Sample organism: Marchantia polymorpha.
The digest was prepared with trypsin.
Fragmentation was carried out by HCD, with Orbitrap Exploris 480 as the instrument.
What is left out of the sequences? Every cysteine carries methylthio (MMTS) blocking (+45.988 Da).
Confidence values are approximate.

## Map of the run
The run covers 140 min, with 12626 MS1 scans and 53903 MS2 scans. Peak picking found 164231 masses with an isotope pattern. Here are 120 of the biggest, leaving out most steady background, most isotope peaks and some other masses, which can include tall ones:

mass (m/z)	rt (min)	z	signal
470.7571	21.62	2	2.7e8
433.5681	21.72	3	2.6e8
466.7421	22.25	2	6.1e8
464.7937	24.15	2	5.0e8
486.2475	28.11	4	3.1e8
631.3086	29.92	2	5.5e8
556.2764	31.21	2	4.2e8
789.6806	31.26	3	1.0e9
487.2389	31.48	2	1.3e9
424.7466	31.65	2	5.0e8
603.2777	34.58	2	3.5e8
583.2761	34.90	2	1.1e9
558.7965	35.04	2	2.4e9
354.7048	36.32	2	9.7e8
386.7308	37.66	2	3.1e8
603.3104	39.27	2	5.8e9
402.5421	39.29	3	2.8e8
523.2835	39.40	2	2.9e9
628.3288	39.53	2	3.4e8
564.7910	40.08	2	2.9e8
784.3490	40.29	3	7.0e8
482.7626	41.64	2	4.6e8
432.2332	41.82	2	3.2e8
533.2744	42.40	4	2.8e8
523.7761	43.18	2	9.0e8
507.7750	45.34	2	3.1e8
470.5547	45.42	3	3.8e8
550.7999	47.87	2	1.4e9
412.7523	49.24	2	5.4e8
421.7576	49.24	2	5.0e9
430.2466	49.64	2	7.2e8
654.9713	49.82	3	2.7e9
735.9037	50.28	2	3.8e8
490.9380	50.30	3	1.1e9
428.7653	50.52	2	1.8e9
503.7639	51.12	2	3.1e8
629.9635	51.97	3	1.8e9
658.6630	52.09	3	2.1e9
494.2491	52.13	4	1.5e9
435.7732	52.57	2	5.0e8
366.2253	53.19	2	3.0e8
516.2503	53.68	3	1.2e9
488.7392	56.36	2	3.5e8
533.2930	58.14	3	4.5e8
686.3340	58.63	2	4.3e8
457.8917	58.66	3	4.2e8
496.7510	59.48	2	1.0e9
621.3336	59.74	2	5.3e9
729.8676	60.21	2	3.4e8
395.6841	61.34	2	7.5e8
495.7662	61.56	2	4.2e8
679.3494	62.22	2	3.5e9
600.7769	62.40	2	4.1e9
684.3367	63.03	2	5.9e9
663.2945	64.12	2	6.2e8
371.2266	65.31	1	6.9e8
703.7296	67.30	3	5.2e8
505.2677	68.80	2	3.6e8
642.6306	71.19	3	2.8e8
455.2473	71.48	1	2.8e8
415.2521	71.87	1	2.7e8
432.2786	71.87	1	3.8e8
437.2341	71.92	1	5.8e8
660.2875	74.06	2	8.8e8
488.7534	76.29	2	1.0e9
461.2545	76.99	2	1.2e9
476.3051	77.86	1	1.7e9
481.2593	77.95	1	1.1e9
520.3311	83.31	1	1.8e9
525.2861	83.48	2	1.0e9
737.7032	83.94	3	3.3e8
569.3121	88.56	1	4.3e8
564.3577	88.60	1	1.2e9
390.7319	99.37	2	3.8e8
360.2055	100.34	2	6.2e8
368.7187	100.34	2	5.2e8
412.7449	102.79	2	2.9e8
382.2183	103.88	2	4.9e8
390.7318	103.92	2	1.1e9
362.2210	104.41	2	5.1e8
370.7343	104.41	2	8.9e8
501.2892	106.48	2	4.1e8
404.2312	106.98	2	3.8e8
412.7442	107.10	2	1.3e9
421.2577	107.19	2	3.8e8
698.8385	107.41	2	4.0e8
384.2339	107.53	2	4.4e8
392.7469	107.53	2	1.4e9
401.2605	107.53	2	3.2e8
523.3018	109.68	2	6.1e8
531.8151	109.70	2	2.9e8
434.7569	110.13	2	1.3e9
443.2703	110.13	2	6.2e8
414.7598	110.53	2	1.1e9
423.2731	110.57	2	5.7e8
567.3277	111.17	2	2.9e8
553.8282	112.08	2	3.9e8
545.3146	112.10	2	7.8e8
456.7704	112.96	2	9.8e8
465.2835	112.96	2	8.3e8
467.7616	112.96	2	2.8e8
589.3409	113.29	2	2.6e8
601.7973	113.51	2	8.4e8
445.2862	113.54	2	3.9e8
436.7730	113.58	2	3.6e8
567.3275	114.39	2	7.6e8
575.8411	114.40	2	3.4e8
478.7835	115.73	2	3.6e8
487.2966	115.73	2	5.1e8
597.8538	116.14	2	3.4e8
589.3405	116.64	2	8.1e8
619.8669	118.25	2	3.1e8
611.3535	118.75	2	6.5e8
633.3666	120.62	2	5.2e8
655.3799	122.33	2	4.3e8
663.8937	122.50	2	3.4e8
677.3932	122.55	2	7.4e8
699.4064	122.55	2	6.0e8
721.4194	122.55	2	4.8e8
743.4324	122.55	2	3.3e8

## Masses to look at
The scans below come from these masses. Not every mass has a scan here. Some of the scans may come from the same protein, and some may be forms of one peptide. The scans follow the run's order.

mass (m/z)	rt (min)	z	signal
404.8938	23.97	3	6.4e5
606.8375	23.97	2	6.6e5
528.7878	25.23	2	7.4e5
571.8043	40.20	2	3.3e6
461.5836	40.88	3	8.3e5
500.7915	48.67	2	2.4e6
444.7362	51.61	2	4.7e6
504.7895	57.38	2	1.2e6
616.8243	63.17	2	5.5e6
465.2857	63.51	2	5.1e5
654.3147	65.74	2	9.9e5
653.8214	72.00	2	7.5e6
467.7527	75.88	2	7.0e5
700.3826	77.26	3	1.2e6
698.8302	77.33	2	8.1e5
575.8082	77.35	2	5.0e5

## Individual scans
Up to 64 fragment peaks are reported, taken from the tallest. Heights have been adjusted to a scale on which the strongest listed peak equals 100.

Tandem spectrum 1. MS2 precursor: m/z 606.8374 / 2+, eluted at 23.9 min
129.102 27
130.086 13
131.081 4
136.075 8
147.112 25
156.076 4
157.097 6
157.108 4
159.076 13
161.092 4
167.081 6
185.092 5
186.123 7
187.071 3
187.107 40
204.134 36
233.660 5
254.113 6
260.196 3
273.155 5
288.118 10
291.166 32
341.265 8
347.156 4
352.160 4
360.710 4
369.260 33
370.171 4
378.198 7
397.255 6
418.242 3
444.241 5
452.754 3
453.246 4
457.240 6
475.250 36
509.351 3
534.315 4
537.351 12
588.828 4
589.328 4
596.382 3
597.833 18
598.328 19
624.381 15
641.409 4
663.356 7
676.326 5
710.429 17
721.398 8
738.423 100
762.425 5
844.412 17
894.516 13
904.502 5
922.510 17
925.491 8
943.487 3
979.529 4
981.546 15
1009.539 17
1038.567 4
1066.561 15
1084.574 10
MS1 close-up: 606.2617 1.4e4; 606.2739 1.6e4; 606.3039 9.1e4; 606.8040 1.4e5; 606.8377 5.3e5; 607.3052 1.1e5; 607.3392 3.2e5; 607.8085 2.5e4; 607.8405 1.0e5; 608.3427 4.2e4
Candidate sequences: {"RLVPASNPSSGK": "99%"}
Protein: 50S ribosomal protein L34, chloroplastic (AXG93_1130s1420, A0A176VG52)
Ions assigned: 147.112 (y1+), 204.134 (y2+), 291.166 (y3+), 378.198 (y4+), 475.250 (y5+), 676.326 (y7+), 844.412 (y9+), 943.487 (y10+), 369.260 (b3+), 537.351 (b5+), 624.381 (b6+), 738.423 (b7+), 418.242 (b8++), 922.510 (b9+), 1009.539 (b10+), 1066.561 (b11+), 129.102 (y1-H2O+), 130.086 (y1-NH3+), 186.123 (y2-H2O+), 187.107 (y2-NH3+), 273.155 (y3-H2O+), 457.240 (y5-H2O+), 721.398 (b7-NH3+), 360.710 (b7-H2O++), 904.502 (b9-H2O+), 452.754 (b9-H2O++), 453.246 (b9-NH3++), 341.265 (a3+), 509.351 (a5+), 596.382 (a6+), 710.429 (a7+), 894.516 (a9+), 981.546 (a10+), 1038.567 (a11+), 597.833 (prec-H2O++), 598.328 (prec-NH3++), 131.081 (AS-CO internal), 157.097 (PS-CO internal), 159.076 (AS internal), 167.081 (PS-H2O internal), 185.092 (PS internal), 370.171 (PASN internal)

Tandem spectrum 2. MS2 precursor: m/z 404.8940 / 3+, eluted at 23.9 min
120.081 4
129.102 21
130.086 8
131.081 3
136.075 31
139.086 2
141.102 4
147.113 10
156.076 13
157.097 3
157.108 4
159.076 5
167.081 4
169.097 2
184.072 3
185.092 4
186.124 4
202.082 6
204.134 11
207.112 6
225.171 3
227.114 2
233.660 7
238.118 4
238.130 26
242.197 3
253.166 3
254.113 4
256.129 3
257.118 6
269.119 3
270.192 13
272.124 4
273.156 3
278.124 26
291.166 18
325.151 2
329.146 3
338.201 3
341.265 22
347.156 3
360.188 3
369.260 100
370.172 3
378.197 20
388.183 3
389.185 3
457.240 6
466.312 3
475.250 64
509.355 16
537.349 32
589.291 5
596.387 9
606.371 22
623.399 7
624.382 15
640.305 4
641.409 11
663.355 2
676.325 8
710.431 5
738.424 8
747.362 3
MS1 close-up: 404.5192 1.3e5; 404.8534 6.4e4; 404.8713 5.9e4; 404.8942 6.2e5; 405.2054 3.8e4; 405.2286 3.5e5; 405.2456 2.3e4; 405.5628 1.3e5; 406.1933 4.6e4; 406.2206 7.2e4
Same neutral mass as scan 1, at another charge and at about the same time. The peaks in common include that scan's b6+, b7+, y1+, y2+, y3+, y4+, y5+ and y7+.
Candidate sequences: {"RLVPASNPSSGK": "99%"}
Protein: 50S ribosomal protein L34, chloroplastic (AXG93_1130s1420, A0A176VG52)
Ions assigned: 147.113 (y1+), 204.134 (y2+), 291.166 (y3+), 378.197 (y4+), 475.250 (y5+), 238.130 (y5++), 589.291 (y6+), 676.325 (y7+), 747.362 (y8+), 270.192 (b2+), 369.260 (b3+), 466.312 (b4+), 233.660 (b4++), 537.349 (b5+), 624.382 (b6+), 738.424 (b7+), 129.102 (y1-H2O+), 130.086 (y1-NH3+), 186.124 (y2-H2O+), 273.156 (y3-H2O+), 360.188 (y4-H2O+), 457.240 (y5-H2O+), 253.166 (b2-NH3+), 606.371 (b6-H2O+), 242.197 (a2+), 341.265 (a3+), 509.355 (a5+), 596.387 (a6+), 710.431 (a7+), 131.081 (AS-CO internal), 141.102 (PA-CO internal), 157.097 (PS-CO internal), 159.076 (AS internal), 167.081 (PS-H2O internal), 169.097 (PA internal), 184.072 (SN-H2O internal), 185.092 (PS internal), 202.082 (SN internal), 238.118 (PAS-H2O internal), 254.113 (PSS-H2O internal), 256.129 (PAS internal), 272.124 (PSS internal), 329.146 (PSSG internal), 370.172 (PASN internal)

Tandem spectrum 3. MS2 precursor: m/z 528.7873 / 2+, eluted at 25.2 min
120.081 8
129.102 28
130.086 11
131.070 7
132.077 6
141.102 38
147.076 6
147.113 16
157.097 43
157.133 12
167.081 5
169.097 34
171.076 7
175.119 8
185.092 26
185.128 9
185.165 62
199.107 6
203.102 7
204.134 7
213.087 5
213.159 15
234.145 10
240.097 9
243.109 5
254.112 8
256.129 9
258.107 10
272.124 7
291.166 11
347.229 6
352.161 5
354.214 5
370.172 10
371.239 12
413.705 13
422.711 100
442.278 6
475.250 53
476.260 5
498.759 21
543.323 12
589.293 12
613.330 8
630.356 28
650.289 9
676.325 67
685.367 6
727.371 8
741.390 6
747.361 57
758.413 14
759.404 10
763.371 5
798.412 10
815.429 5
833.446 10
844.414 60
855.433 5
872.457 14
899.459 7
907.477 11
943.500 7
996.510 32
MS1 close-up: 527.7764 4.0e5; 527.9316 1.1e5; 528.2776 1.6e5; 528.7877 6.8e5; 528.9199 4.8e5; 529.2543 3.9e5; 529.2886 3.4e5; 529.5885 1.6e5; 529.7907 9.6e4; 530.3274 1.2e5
Relative to scan 2, this peptide measures about 156.10 Da lighter. The peaks in common include that scan's y1+, y2+, y3+, y5+, y6+, y7+ and y8+. Shifted by that mass: that scan's b3+ to 213.159 (b2+ here).
Candidate sequences: {"LVPASNPSSGK": "99%"}
Protein: 50S ribosomal protein L34, chloroplastic (AXG93_1130s1420, A0A176VG52)
Ions assigned: 147.113 (y1+), 204.134 (y2+), 291.166 (y3+), 475.250 (y5+), 589.293 (y6+), 676.325 (y7+), 747.361 (y8+), 844.414 (y9+), 422.711 (y9++), 213.159 (b2+), 129.102 (y1-H2O+), 130.086 (y1-NH3+), 413.705 (y9-H2O++), 185.165 (a2+), 141.102 (PA-CO internal), 157.097 (PS-CO internal), 167.081 (PS-H2O internal), 169.097 (PA internal), 185.092 (PS internal), 254.112 (PSS-H2O internal), 256.129 (PAS internal), 272.124 (PSS internal), 370.172 (PASN internal)

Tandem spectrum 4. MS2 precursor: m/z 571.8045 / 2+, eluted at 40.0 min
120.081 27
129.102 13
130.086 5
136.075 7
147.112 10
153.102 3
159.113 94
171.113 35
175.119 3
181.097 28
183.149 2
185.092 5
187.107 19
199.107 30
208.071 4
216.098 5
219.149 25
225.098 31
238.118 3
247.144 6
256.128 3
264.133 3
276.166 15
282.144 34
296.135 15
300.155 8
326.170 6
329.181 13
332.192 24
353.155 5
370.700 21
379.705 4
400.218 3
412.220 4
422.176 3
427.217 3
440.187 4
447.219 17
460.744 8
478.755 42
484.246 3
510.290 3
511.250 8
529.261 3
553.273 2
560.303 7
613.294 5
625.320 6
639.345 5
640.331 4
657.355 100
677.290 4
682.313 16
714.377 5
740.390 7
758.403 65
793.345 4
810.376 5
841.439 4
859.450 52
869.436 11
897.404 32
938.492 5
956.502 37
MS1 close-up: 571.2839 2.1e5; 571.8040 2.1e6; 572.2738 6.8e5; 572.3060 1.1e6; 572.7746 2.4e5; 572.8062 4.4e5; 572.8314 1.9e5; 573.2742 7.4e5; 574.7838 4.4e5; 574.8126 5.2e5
Candidate sequences: {"SVPTTPIDGQK": "99%"}
Protein: Phosphoglucomutase 1, chloroplastic (PGM1, A0A2R6W0K6)
Ions assigned: 147.112 (y1+), 332.192 (y3+), 447.219 (y4+), 560.303 (y5+), 657.355 (y6+), 329.181 (y6++), 758.403 (y7+), 379.705 (y7++), 859.450 (y8+), 956.502 (y9+), 478.755 (y9++), 187.107 (b2+), 129.102 (y1-H2O+), 130.086 (y1-NH3+), 639.345 (y6-H2O+), 640.331 (y6-NH3+), 740.390 (y7-H2O+), 370.700 (y7-H2O++), 841.439 (y8-H2O+), 938.492 (y9-H2O+), 159.113 (a2+), 171.113 (PT-CO internal), 181.097 (PT-H2O internal), 199.107 (PT internal), 282.144 (PTT-H2O internal), 300.155 (PTT internal), 326.170 (PID internal), 427.217 (TPID internal), 510.290 (PTTPI internal), 511.250 (PIDGQ internal), 625.320 (PTTPID internal)

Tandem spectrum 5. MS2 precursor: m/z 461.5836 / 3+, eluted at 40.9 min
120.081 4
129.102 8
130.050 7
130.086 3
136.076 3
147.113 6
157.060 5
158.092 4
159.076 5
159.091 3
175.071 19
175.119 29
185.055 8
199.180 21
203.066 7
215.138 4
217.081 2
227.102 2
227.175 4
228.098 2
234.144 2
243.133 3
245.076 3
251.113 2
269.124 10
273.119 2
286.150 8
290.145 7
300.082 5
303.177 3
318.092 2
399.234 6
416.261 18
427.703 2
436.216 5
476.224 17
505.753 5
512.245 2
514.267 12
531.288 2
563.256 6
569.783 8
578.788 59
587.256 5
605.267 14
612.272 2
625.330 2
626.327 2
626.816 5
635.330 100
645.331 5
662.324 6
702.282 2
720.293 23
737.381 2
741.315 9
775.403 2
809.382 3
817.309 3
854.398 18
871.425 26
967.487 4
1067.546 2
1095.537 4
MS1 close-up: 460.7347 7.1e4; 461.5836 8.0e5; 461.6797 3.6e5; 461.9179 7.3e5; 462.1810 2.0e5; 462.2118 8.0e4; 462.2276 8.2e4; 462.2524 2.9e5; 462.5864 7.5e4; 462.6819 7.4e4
Candidate sequences: {"ILERPENDLQR": "99%"}
Protein: non-specific serine/threonine protein kinase (AXG93_3818s1130, A0A176VJK3)
Ions assigned: 175.119 (y1+), 303.177 (y2+), 416.261 (y3+), 531.288 (y4+), 645.331 (y5+), 871.425 (y7+), 436.216 (y7++), 514.267 (y8++), 578.788 (y9++), 635.330 (y10++), 227.175 (b2+), 967.487 (b8+), 158.092 (y1-NH3+), 286.150 (y2-NH3+), 399.234 (y3-NH3+), 854.398 (y7-NH3+), 427.703 (y7-NH3++), 505.753 (y8-NH3++), 569.783 (y9-H2O++), 626.327 (y10-H2O++), 626.816 (y10-NH3++), 199.180 (a2+), 215.138 (LE-CO internal), 227.102 (PE internal), 243.133 (LE internal), 512.245 (ERPE internal)

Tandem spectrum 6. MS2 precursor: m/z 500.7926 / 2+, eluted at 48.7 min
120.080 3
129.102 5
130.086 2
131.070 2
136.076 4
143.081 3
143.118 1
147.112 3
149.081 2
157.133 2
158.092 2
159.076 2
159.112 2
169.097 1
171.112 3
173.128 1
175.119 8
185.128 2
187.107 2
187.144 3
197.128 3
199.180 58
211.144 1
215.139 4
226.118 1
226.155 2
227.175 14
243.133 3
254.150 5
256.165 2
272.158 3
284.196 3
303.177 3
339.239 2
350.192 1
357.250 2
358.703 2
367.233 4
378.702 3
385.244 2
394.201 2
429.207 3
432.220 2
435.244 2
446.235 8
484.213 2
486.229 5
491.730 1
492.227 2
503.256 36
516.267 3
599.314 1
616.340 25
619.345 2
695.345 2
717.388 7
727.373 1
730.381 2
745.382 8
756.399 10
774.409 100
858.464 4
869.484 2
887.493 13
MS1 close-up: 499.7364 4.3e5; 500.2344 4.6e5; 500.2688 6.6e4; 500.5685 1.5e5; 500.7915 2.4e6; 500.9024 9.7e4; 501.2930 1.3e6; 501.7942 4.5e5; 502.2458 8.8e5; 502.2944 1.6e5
Candidate sequences: {"IIGTLGPSSR": "99%"}
Protein: Pyruvate kinase (AXG93_3016s1250, A0A176WDE5)
Ions assigned: 175.119 (y1+), 446.235 (y4+), 503.256 (y5+), 616.340 (y6+), 717.388 (y7+), 774.409 (y8+), 887.493 (y9+), 227.175 (b2+), 284.196 (b3+), 385.244 (b4+), 158.092 (y1-NH3+), 429.207 (y4-NH3+), 486.229 (y5-NH3+), 599.314 (y6-NH3+), 350.192 (y7-H2O++), 756.399 (y8-H2O+), 378.702 (y8-H2O++), 869.484 (y9-H2O+), 435.244 (y9-H2O++), 367.233 (b4-H2O+), 199.180 (a2+), 357.250 (a4+), 143.118 (IG-CO internal), 159.076 (GT internal), 171.112 (IG internal), 187.144 (TL-CO internal), 197.128 (TL-H2O internal), 215.139 (TL internal), 254.150 (IGT-H2O internal), 272.158 (IGT internal)

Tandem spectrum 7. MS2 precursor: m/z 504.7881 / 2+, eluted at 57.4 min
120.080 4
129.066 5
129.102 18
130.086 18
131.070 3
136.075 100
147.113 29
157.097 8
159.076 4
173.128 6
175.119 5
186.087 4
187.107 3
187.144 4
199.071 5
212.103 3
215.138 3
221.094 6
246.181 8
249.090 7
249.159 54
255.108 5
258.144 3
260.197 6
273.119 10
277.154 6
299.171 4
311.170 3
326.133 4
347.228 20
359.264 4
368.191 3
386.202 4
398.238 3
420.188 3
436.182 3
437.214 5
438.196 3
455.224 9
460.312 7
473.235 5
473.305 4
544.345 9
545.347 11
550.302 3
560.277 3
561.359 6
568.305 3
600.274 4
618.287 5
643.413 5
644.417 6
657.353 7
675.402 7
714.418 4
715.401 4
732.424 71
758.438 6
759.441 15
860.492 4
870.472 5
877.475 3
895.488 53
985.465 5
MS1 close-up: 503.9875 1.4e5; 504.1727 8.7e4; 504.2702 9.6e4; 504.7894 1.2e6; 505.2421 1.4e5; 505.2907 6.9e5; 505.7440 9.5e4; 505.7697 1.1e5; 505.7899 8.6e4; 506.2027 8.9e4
Candidate sequences: {"IYGNTLSIK": "99%"}
Protein: Phosphoglucomutase 1, chloroplastic (PGM1, A0A2R6W0K6)
Ions assigned: 147.113 (y1+), 260.197 (y2+), 347.228 (y3+), 460.312 (y4+), 561.359 (y5+), 675.402 (y6+), 732.424 (y7+), 895.488 (y8+), 277.154 (b2+), 129.102 (y1-H2O+), 130.086 (y1-NH3+), 714.418 (y7-H2O+), 715.401 (y7-NH3+), 877.475 (y8-H2O+), 249.159 (a2+), 187.144 (TL-CO internal), 215.138 (TL internal), 255.108 (GNT-H2O internal), 273.119 (GNT internal), 386.202 (GNTL internal), 436.182 (YGNT internal), 136.075 (Imm-Y)

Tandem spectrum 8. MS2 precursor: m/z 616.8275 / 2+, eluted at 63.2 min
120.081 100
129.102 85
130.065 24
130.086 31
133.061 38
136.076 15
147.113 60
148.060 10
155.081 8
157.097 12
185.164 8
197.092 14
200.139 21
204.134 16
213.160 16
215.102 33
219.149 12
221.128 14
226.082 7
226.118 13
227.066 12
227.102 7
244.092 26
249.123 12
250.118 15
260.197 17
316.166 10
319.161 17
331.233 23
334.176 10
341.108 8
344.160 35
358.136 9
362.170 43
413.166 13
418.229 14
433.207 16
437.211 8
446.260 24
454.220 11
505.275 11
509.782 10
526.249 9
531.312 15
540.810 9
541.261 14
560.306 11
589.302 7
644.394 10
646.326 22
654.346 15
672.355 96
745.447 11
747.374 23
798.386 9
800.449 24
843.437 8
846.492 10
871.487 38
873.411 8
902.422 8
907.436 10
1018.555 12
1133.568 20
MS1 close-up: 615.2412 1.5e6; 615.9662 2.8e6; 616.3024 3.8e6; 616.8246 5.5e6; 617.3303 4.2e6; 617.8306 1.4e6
Candidate sequences: {"VGDDTTLLVDGK": "90%"}
Protein: Glyceraldehyde-3-phosphate dehydrogenase (AXG93_812s1060, A0A176VZ06)
Ions assigned: 147.113 (y1+), 204.134 (y2+), 319.161 (y3+), 418.229 (y4+), 531.312 (y5+), 644.394 (y6+), 745.447 (y7+), 846.492 (y8+), 1133.568 (y11+), 157.097 (b2+), 130.086 (y1-NH3+), 129.102 (a2+)

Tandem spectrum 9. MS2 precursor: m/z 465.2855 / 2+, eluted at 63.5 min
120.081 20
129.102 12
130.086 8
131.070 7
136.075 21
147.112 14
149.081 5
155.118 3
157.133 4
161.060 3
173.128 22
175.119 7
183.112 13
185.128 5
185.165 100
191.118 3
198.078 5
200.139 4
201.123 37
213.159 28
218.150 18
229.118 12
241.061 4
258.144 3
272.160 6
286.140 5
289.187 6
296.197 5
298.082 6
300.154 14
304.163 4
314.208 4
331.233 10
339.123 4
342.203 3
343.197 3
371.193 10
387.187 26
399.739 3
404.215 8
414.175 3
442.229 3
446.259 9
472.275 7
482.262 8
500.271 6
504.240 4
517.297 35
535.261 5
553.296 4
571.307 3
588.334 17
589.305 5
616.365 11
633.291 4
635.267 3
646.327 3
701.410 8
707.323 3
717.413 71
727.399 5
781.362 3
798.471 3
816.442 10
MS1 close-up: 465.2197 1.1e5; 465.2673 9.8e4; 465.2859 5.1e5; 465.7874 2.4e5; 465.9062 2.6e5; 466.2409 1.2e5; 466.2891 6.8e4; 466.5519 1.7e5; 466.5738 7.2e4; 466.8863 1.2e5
Candidate sequences: {"LVTVADIAK": "99%"}
Protein: Phosphoglucomutase 1, chloroplastic (PGM1, A0A2R6W0K6)
Ions assigned: 147.112 (y1+), 218.150 (y2+), 331.233 (y3+), 446.259 (y4+), 517.297 (y5+), 616.365 (y6+), 717.413 (y7+), 213.159 (b2+), 314.208 (b3+), 129.102 (y1-H2O+), 130.086 (y1-NH3+), 200.139 (y2-H2O+), 201.123 (y2-NH3+), 500.271 (y5-NH3+), 798.471 (y8-H2O+), 399.739 (y8-H2O++), 296.197 (b3-H2O+), 185.165 (a2+), 157.133 (IA-CO internal), 185.128 (IA internal), 229.118 (DI internal), 272.160 (TVA internal), 286.140 (VAD internal), 300.154 (ADI internal), 371.193 (ADIA internal), 387.187 (TVAD internal)

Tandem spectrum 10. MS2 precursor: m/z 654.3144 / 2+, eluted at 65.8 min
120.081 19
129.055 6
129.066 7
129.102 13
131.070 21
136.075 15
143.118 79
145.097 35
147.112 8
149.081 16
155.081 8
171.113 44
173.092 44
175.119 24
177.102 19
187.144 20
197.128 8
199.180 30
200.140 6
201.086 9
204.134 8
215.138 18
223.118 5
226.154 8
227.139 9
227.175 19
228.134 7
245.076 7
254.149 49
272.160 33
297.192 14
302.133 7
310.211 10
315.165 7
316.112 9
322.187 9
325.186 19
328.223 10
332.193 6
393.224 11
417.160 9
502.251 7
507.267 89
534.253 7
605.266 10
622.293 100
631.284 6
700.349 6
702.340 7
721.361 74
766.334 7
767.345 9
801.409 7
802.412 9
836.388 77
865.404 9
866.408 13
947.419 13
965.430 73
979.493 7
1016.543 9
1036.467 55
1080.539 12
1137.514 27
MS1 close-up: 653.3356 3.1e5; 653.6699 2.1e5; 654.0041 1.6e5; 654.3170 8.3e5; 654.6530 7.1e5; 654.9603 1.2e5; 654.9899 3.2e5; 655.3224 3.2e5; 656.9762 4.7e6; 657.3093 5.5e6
Candidate sequences: {"GLTAEDVN[Deamidated]NAFR": "95%"}
Protein: Glyceraldehyde-3-phosphate dehydrogenase (AXG93_812s1060, A0A176VZ06)
Ions assigned: 175.119 (y1+), 322.187 (y2+), 393.224 (y3+), 507.267 (y4+), 622.293 (y5+), 721.361 (y6+), 836.388 (y7+), 965.430 (y8+), 1036.467 (y9+), 1137.514 (y10+), 171.113 (b2+), 272.160 (b3+), 605.266 (y5-NH3+), 947.419 (y8-H2O+), 254.149 (b3-H2O+), 325.186 (b4-H2O+), 143.118 (a2+), 145.097 (TA-CO internal), 155.081 (TA-H2O internal), 173.092 (TA internal), 187.144 (LT-CO internal), 197.128 (LT-H2O internal), 201.086 (AE internal), 215.138 (LT internal), 245.076 (ED internal), 302.133 (TAE internal), 316.112 (AED internal), 417.160 (TAED internal), 120.081 (Imm-F)

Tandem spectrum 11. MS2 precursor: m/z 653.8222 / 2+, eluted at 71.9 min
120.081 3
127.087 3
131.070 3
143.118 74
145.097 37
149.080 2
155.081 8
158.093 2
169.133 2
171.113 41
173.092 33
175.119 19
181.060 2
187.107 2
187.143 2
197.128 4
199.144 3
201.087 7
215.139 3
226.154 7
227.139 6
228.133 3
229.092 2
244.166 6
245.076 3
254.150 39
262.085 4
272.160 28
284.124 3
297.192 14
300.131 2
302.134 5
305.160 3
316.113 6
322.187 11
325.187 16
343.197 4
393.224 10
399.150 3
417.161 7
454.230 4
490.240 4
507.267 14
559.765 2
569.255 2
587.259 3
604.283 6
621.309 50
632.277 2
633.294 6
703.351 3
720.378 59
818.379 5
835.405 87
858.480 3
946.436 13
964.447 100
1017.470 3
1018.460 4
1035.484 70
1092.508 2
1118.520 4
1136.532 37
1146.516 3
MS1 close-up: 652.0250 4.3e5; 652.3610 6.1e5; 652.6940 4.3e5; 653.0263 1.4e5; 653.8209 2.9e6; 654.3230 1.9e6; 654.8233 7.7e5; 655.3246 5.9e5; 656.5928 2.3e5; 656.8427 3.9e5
Relative to scan 10, the neutral mass is about 0.98 Da lighter. The peaks in common include that scan's b2+, b3+, y1+, y2+, y3+ and y4+. Moved by the same mass: scan 10's y5+ to 621.309, y6+ to 720.378, y7+ to 835.405, y8+ to 964.447, y9+ to 1035.484.
Candidate sequences: {"GLTAEDVNNAFR": "99%"}
Protein: Glyceraldehyde-3-phosphate dehydrogenase (AXG93_812s1060, A0A176VZ06)
Ions assigned: 175.119 (y1+), 322.187 (y2+), 393.224 (y3+), 507.267 (y4+), 621.309 (y5+), 720.378 (y6+), 835.405 (y7+), 964.447 (y8+), 1035.484 (y9+), 1136.532 (y10+), 171.113 (b2+), 272.160 (b3+), 343.197 (b4+), 158.093 (y1-NH3+), 305.160 (y2-NH3+), 490.240 (y4-NH3+), 604.283 (y5-NH3+), 703.351 (y6-NH3+), 818.379 (y7-NH3+), 946.436 (y8-H2O+), 1017.470 (y9-H2O+), 1018.460 (y9-NH3+), 1118.520 (y10-H2O+), 559.765 (y10-H2O++), 254.150 (b3-H2O+), 325.187 (b4-H2O+), 454.230 (b5-H2O+), 569.255 (b6-H2O+), 143.118 (a2+), 244.166 (a3+), 145.097 (TA-CO internal), 155.081 (TA-H2O internal), 173.092 (TA internal), 187.143 (LT-CO internal), 197.128 (LT-H2O internal), 201.087 (AE internal), 215.139 (LT internal), 229.092 (NN internal), 245.076 (ED internal), 284.124 (TAE-H2O internal), 300.131 (NNA internal), 302.134 (TAE internal), 316.113 (AED internal), 417.161 (TAED internal), 120.081 (Imm-F)

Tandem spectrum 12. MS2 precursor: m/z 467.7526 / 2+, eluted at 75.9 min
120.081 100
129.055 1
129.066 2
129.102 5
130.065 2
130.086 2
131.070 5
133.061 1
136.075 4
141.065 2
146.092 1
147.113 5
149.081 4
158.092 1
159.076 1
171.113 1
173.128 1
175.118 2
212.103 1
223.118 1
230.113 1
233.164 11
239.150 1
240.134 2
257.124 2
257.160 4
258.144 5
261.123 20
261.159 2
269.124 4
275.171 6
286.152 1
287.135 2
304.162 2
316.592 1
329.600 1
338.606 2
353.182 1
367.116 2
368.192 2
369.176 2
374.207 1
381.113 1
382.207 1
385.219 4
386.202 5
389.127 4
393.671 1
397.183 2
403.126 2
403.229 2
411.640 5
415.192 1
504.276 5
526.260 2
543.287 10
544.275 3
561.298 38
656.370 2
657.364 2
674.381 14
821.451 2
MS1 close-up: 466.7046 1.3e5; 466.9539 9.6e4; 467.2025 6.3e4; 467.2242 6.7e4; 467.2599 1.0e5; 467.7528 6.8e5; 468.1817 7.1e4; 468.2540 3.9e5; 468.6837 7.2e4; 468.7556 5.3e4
Candidate sequences: {"[Acetyl]-AFLGTQQK": "99%"}
Protein: LIM zinc-binding domain-containing protein (AXG93_1520s1470, A0A176VHV1)
Ions assigned: 147.113 (y1+), 275.171 (y2+), 403.229 (y3+), 504.276 (y4+), 561.298 (y5+), 674.381 (y6+), 821.451 (y7+), 261.123 (b2+), 374.207 (b3+), 129.102 (y1-H2O+), 130.086 (y1-NH3+), 257.160 (y2-H2O+), 258.144 (y2-NH3+), 385.219 (y3-H2O+), 386.202 (y3-NH3+), 543.287 (y5-H2O+), 544.275 (y5-NH3+), 656.370 (y6-H2O+), 141.065 (GT-H2O internal), 159.076 (GT internal), 171.113 (LG internal), 212.103 (TQ-H2O internal), 230.113 (TQ internal), 233.164 (FL-CO internal), 257.124 (QQ internal), 261.159 (FL internal), 269.124 (GTQ-H2O internal), 287.135 (GTQ internal), 415.192 (GTQQ internal), 120.081 (Imm-F)

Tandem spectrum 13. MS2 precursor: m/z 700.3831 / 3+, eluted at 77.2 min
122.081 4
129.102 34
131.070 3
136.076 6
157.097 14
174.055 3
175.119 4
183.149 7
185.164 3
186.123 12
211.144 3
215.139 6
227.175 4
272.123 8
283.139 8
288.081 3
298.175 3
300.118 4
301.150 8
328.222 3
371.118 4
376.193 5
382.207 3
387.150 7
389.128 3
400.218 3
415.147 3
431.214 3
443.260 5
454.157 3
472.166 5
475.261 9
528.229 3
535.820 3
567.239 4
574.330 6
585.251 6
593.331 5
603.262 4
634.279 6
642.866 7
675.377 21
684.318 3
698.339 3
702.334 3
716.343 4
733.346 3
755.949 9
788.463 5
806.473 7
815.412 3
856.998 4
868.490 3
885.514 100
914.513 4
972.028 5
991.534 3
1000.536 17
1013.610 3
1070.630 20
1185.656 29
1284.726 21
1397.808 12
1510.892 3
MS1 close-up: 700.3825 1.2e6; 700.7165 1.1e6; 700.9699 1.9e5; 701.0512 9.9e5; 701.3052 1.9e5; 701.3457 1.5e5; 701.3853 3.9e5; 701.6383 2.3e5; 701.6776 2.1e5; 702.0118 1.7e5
Relative to scan 8, this peptide measures about 866.49 Da heavier. The peaks in common include that scan's b2+. Shifted by that mass: scan 8's y1+ to 1013.610 (y9+ here), y2+ to 1070.630 (y10+ here), y3+ to 1185.656 (y11+ here), y4+ to 1284.726 (y12+ here), y5+ to 1397.808 (y13+ here).
Candidate sequences: {"VGDDTTLLVDGKPITVVSNR": "99%"}
Protein: Glyceraldehyde-3-phosphate dehydrogenase (AXG93_812s1060, A0A176VZ06)
Ions assigned: 175.119 (y1+), 376.193 (y3+), 475.261 (y4+), 574.330 (y5+), 675.377 (y6+), 788.463 (y7+), 885.514 (y8+), 443.260 (y8++), 1013.610 (y9+), 1070.630 (y10+), 535.820 (y10++), 1185.656 (y11+), 593.331 (y11++), 1284.726 (y12+), 642.866 (y12++), 1397.808 (y13+), 1510.892 (y14+), 755.949 (y14++), 806.473 (y15++), 856.998 (y16++), 914.513 (y17++), 972.028 (y18++), 1000.536 (y19++), 157.097 (b2+), 272.123 (b3+), 387.150 (b4+), 702.334 (b7+), 815.412 (b8+), 868.490 (y8-NH3+), 991.534 (y19-H2O++), 684.318 (b7-H2O+), 129.102 (a2+), 183.149 (PI-CO internal), 186.123 (GK internal), 211.144 (PI internal), 215.139 (TL internal), 227.175 (LL internal), 288.081 (GDD internal), 301.150 (DGK internal), 328.222 (TLL internal), 389.128 (GDDT internal), 400.218 (VDGK internal), 431.214 (DTTL internal)

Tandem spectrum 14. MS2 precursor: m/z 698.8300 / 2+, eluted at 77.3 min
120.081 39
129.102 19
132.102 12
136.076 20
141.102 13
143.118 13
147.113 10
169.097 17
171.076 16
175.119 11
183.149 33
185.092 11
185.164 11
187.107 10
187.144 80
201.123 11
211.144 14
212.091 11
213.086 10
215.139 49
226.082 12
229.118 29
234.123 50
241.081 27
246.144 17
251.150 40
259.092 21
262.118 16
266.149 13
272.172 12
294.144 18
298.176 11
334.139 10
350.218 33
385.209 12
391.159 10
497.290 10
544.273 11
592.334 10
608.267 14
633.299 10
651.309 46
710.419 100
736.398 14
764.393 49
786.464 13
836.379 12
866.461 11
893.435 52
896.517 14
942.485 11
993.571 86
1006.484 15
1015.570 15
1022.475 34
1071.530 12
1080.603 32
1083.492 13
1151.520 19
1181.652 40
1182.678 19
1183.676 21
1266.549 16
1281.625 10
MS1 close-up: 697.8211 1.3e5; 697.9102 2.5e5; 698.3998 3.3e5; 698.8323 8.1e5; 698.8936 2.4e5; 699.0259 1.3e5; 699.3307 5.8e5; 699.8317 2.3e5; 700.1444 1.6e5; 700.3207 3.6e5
Candidate sequences: {"LHVADDLEEENL": "99%"}
Protein: Cdc23 domain-containing protein (Mp_3g23310, A0AAF6B3X3)
Ions assigned: 132.102 (y1+), 246.144 (y2+), 251.150 (b2+), 350.218 (b3+), 651.309 (b6+), 764.393 (b7+), 893.435 (b8+), 1022.475 (b9+), 1151.520 (b10+), 229.118 (y2-NH3+), 1266.549 (y11-NH3+), 633.299 (b6-H2O+), 736.398 (a7+)

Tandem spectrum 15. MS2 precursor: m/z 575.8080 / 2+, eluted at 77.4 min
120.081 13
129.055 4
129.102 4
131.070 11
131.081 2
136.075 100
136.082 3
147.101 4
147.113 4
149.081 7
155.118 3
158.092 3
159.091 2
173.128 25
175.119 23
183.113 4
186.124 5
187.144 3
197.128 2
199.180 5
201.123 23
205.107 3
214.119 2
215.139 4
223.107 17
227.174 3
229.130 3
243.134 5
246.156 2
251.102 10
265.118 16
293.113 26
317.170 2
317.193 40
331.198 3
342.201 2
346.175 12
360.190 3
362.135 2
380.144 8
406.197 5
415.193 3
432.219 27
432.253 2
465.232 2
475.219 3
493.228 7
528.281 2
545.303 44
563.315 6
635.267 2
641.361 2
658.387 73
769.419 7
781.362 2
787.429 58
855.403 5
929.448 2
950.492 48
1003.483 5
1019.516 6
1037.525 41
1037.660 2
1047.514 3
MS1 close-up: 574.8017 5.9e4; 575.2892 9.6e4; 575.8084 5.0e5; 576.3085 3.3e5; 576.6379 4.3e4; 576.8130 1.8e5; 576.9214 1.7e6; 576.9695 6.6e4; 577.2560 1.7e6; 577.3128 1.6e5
Candidate sequences: {"LSYELIDAAR": "99%"}
Protein: Small ribosomal subunit protein uS7c (rps7, P06360)
Ions assigned: 175.119 (y1+), 246.156 (y2+), 317.193 (y3+), 432.219 (y4+), 545.303 (y5+), 658.387 (y6+), 787.429 (y7+), 950.492 (y8+), 1037.525 (y9+), 201.123 (b2+), 493.228 (b4+), 158.092 (y1-NH3+), 229.130 (y2-NH3+), 415.193 (y4-NH3+), 528.281 (y5-NH3+), 641.361 (y6-NH3+), 769.419 (y7-H2O+), 1019.516 (y9-H2O+), 183.113 (b2-H2O+), 346.175 (b3-H2O+), 475.219 (b4-H2O+), 173.128 (a2+), 465.232 (a4+), 199.180 (LI-CO internal), 215.139 (EL-CO internal), 223.107 (SY-CO internal), 227.174 (LI internal), 243.134 (EL internal), 251.102 (SY internal), 265.118 (YE-CO internal), 293.113 (YE internal), 342.201 (LID internal), 362.135 (SYE-H2O internal), 380.144 (SYE internal), 406.197 (YEL internal), 136.075 (Imm-Y)

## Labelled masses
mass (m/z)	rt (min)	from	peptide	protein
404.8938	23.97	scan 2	RLVPASNPSSGK	50S ribosomal protein L34, chloroplastic (A0A176VG52)
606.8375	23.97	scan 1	RLVPASNPSSGK	50S ribosomal protein L34, chloroplastic (A0A176VG52)
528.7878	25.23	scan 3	LVPASNPSSGK	50S ribosomal protein L34, chloroplastic (A0A176VG52)
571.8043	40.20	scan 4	SVPTTPIDGQK	PGM1
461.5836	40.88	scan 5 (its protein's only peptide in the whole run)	ILERPENDLQR	non-specific serine/threonine protein kinase (A0A176VJK3) (rests on one peptide)
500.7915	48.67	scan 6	IIGTLGPSSR	Pyruvate kinase (A0A176WDE5)
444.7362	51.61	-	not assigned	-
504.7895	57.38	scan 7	IYGNTLSIK	PGM1
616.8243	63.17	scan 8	VGDDTTLLVDGK	Glyceraldehyde-3-phosphate dehydrogenase (A0A176VZ06)
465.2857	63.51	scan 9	LVTVADIAK	PGM1
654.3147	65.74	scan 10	GLTAEDVN[Deamidated]NAFR	Glyceraldehyde-3-phosphate dehydrogenase (A0A176VZ06)
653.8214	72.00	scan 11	GLTAEDVNNAFR	Glyceraldehyde-3-phosphate dehydrogenase (A0A176VZ06)
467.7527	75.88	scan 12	[Acetyl]-AFLGTQQK	LIM zinc-binding domain-containing protein (A0A176VHV1)
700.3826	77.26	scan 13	VGDDTTLLVDGKPITVVSNR	Glyceraldehyde-3-phosphate dehydrogenase (A0A176VZ06)
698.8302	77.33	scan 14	LHVADDLEEENL	Cdc23 domain-containing protein (A0AAF6B3X3)
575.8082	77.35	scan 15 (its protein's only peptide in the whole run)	LSYELIDAAR	rps7 (rests on one peptide)

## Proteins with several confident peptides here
- Scans 1, 2 and 3: 2 peptides of 50S ribosomal protein L34, chloroplastic (AXG93_1130s1420, A0A176VG52). These scans cover residues 150-161 of its 163 residues.
- Scans 4, 7 and 9: 3 peptides of Phosphoglucomutase 1, chloroplastic (PGM1, A0A2R6W0K6). These scans cover residues 101-111, 241-249 and 501-509 of its 652 residues.
- Scans 8, 10, 11 and 13: 3 peptides of Glyceraldehyde-3-phosphate dehydrogenase (AXG93_812s1060, A0A176VZ06). These scans cover residues 151-170 and 345-356 of its 457 residues.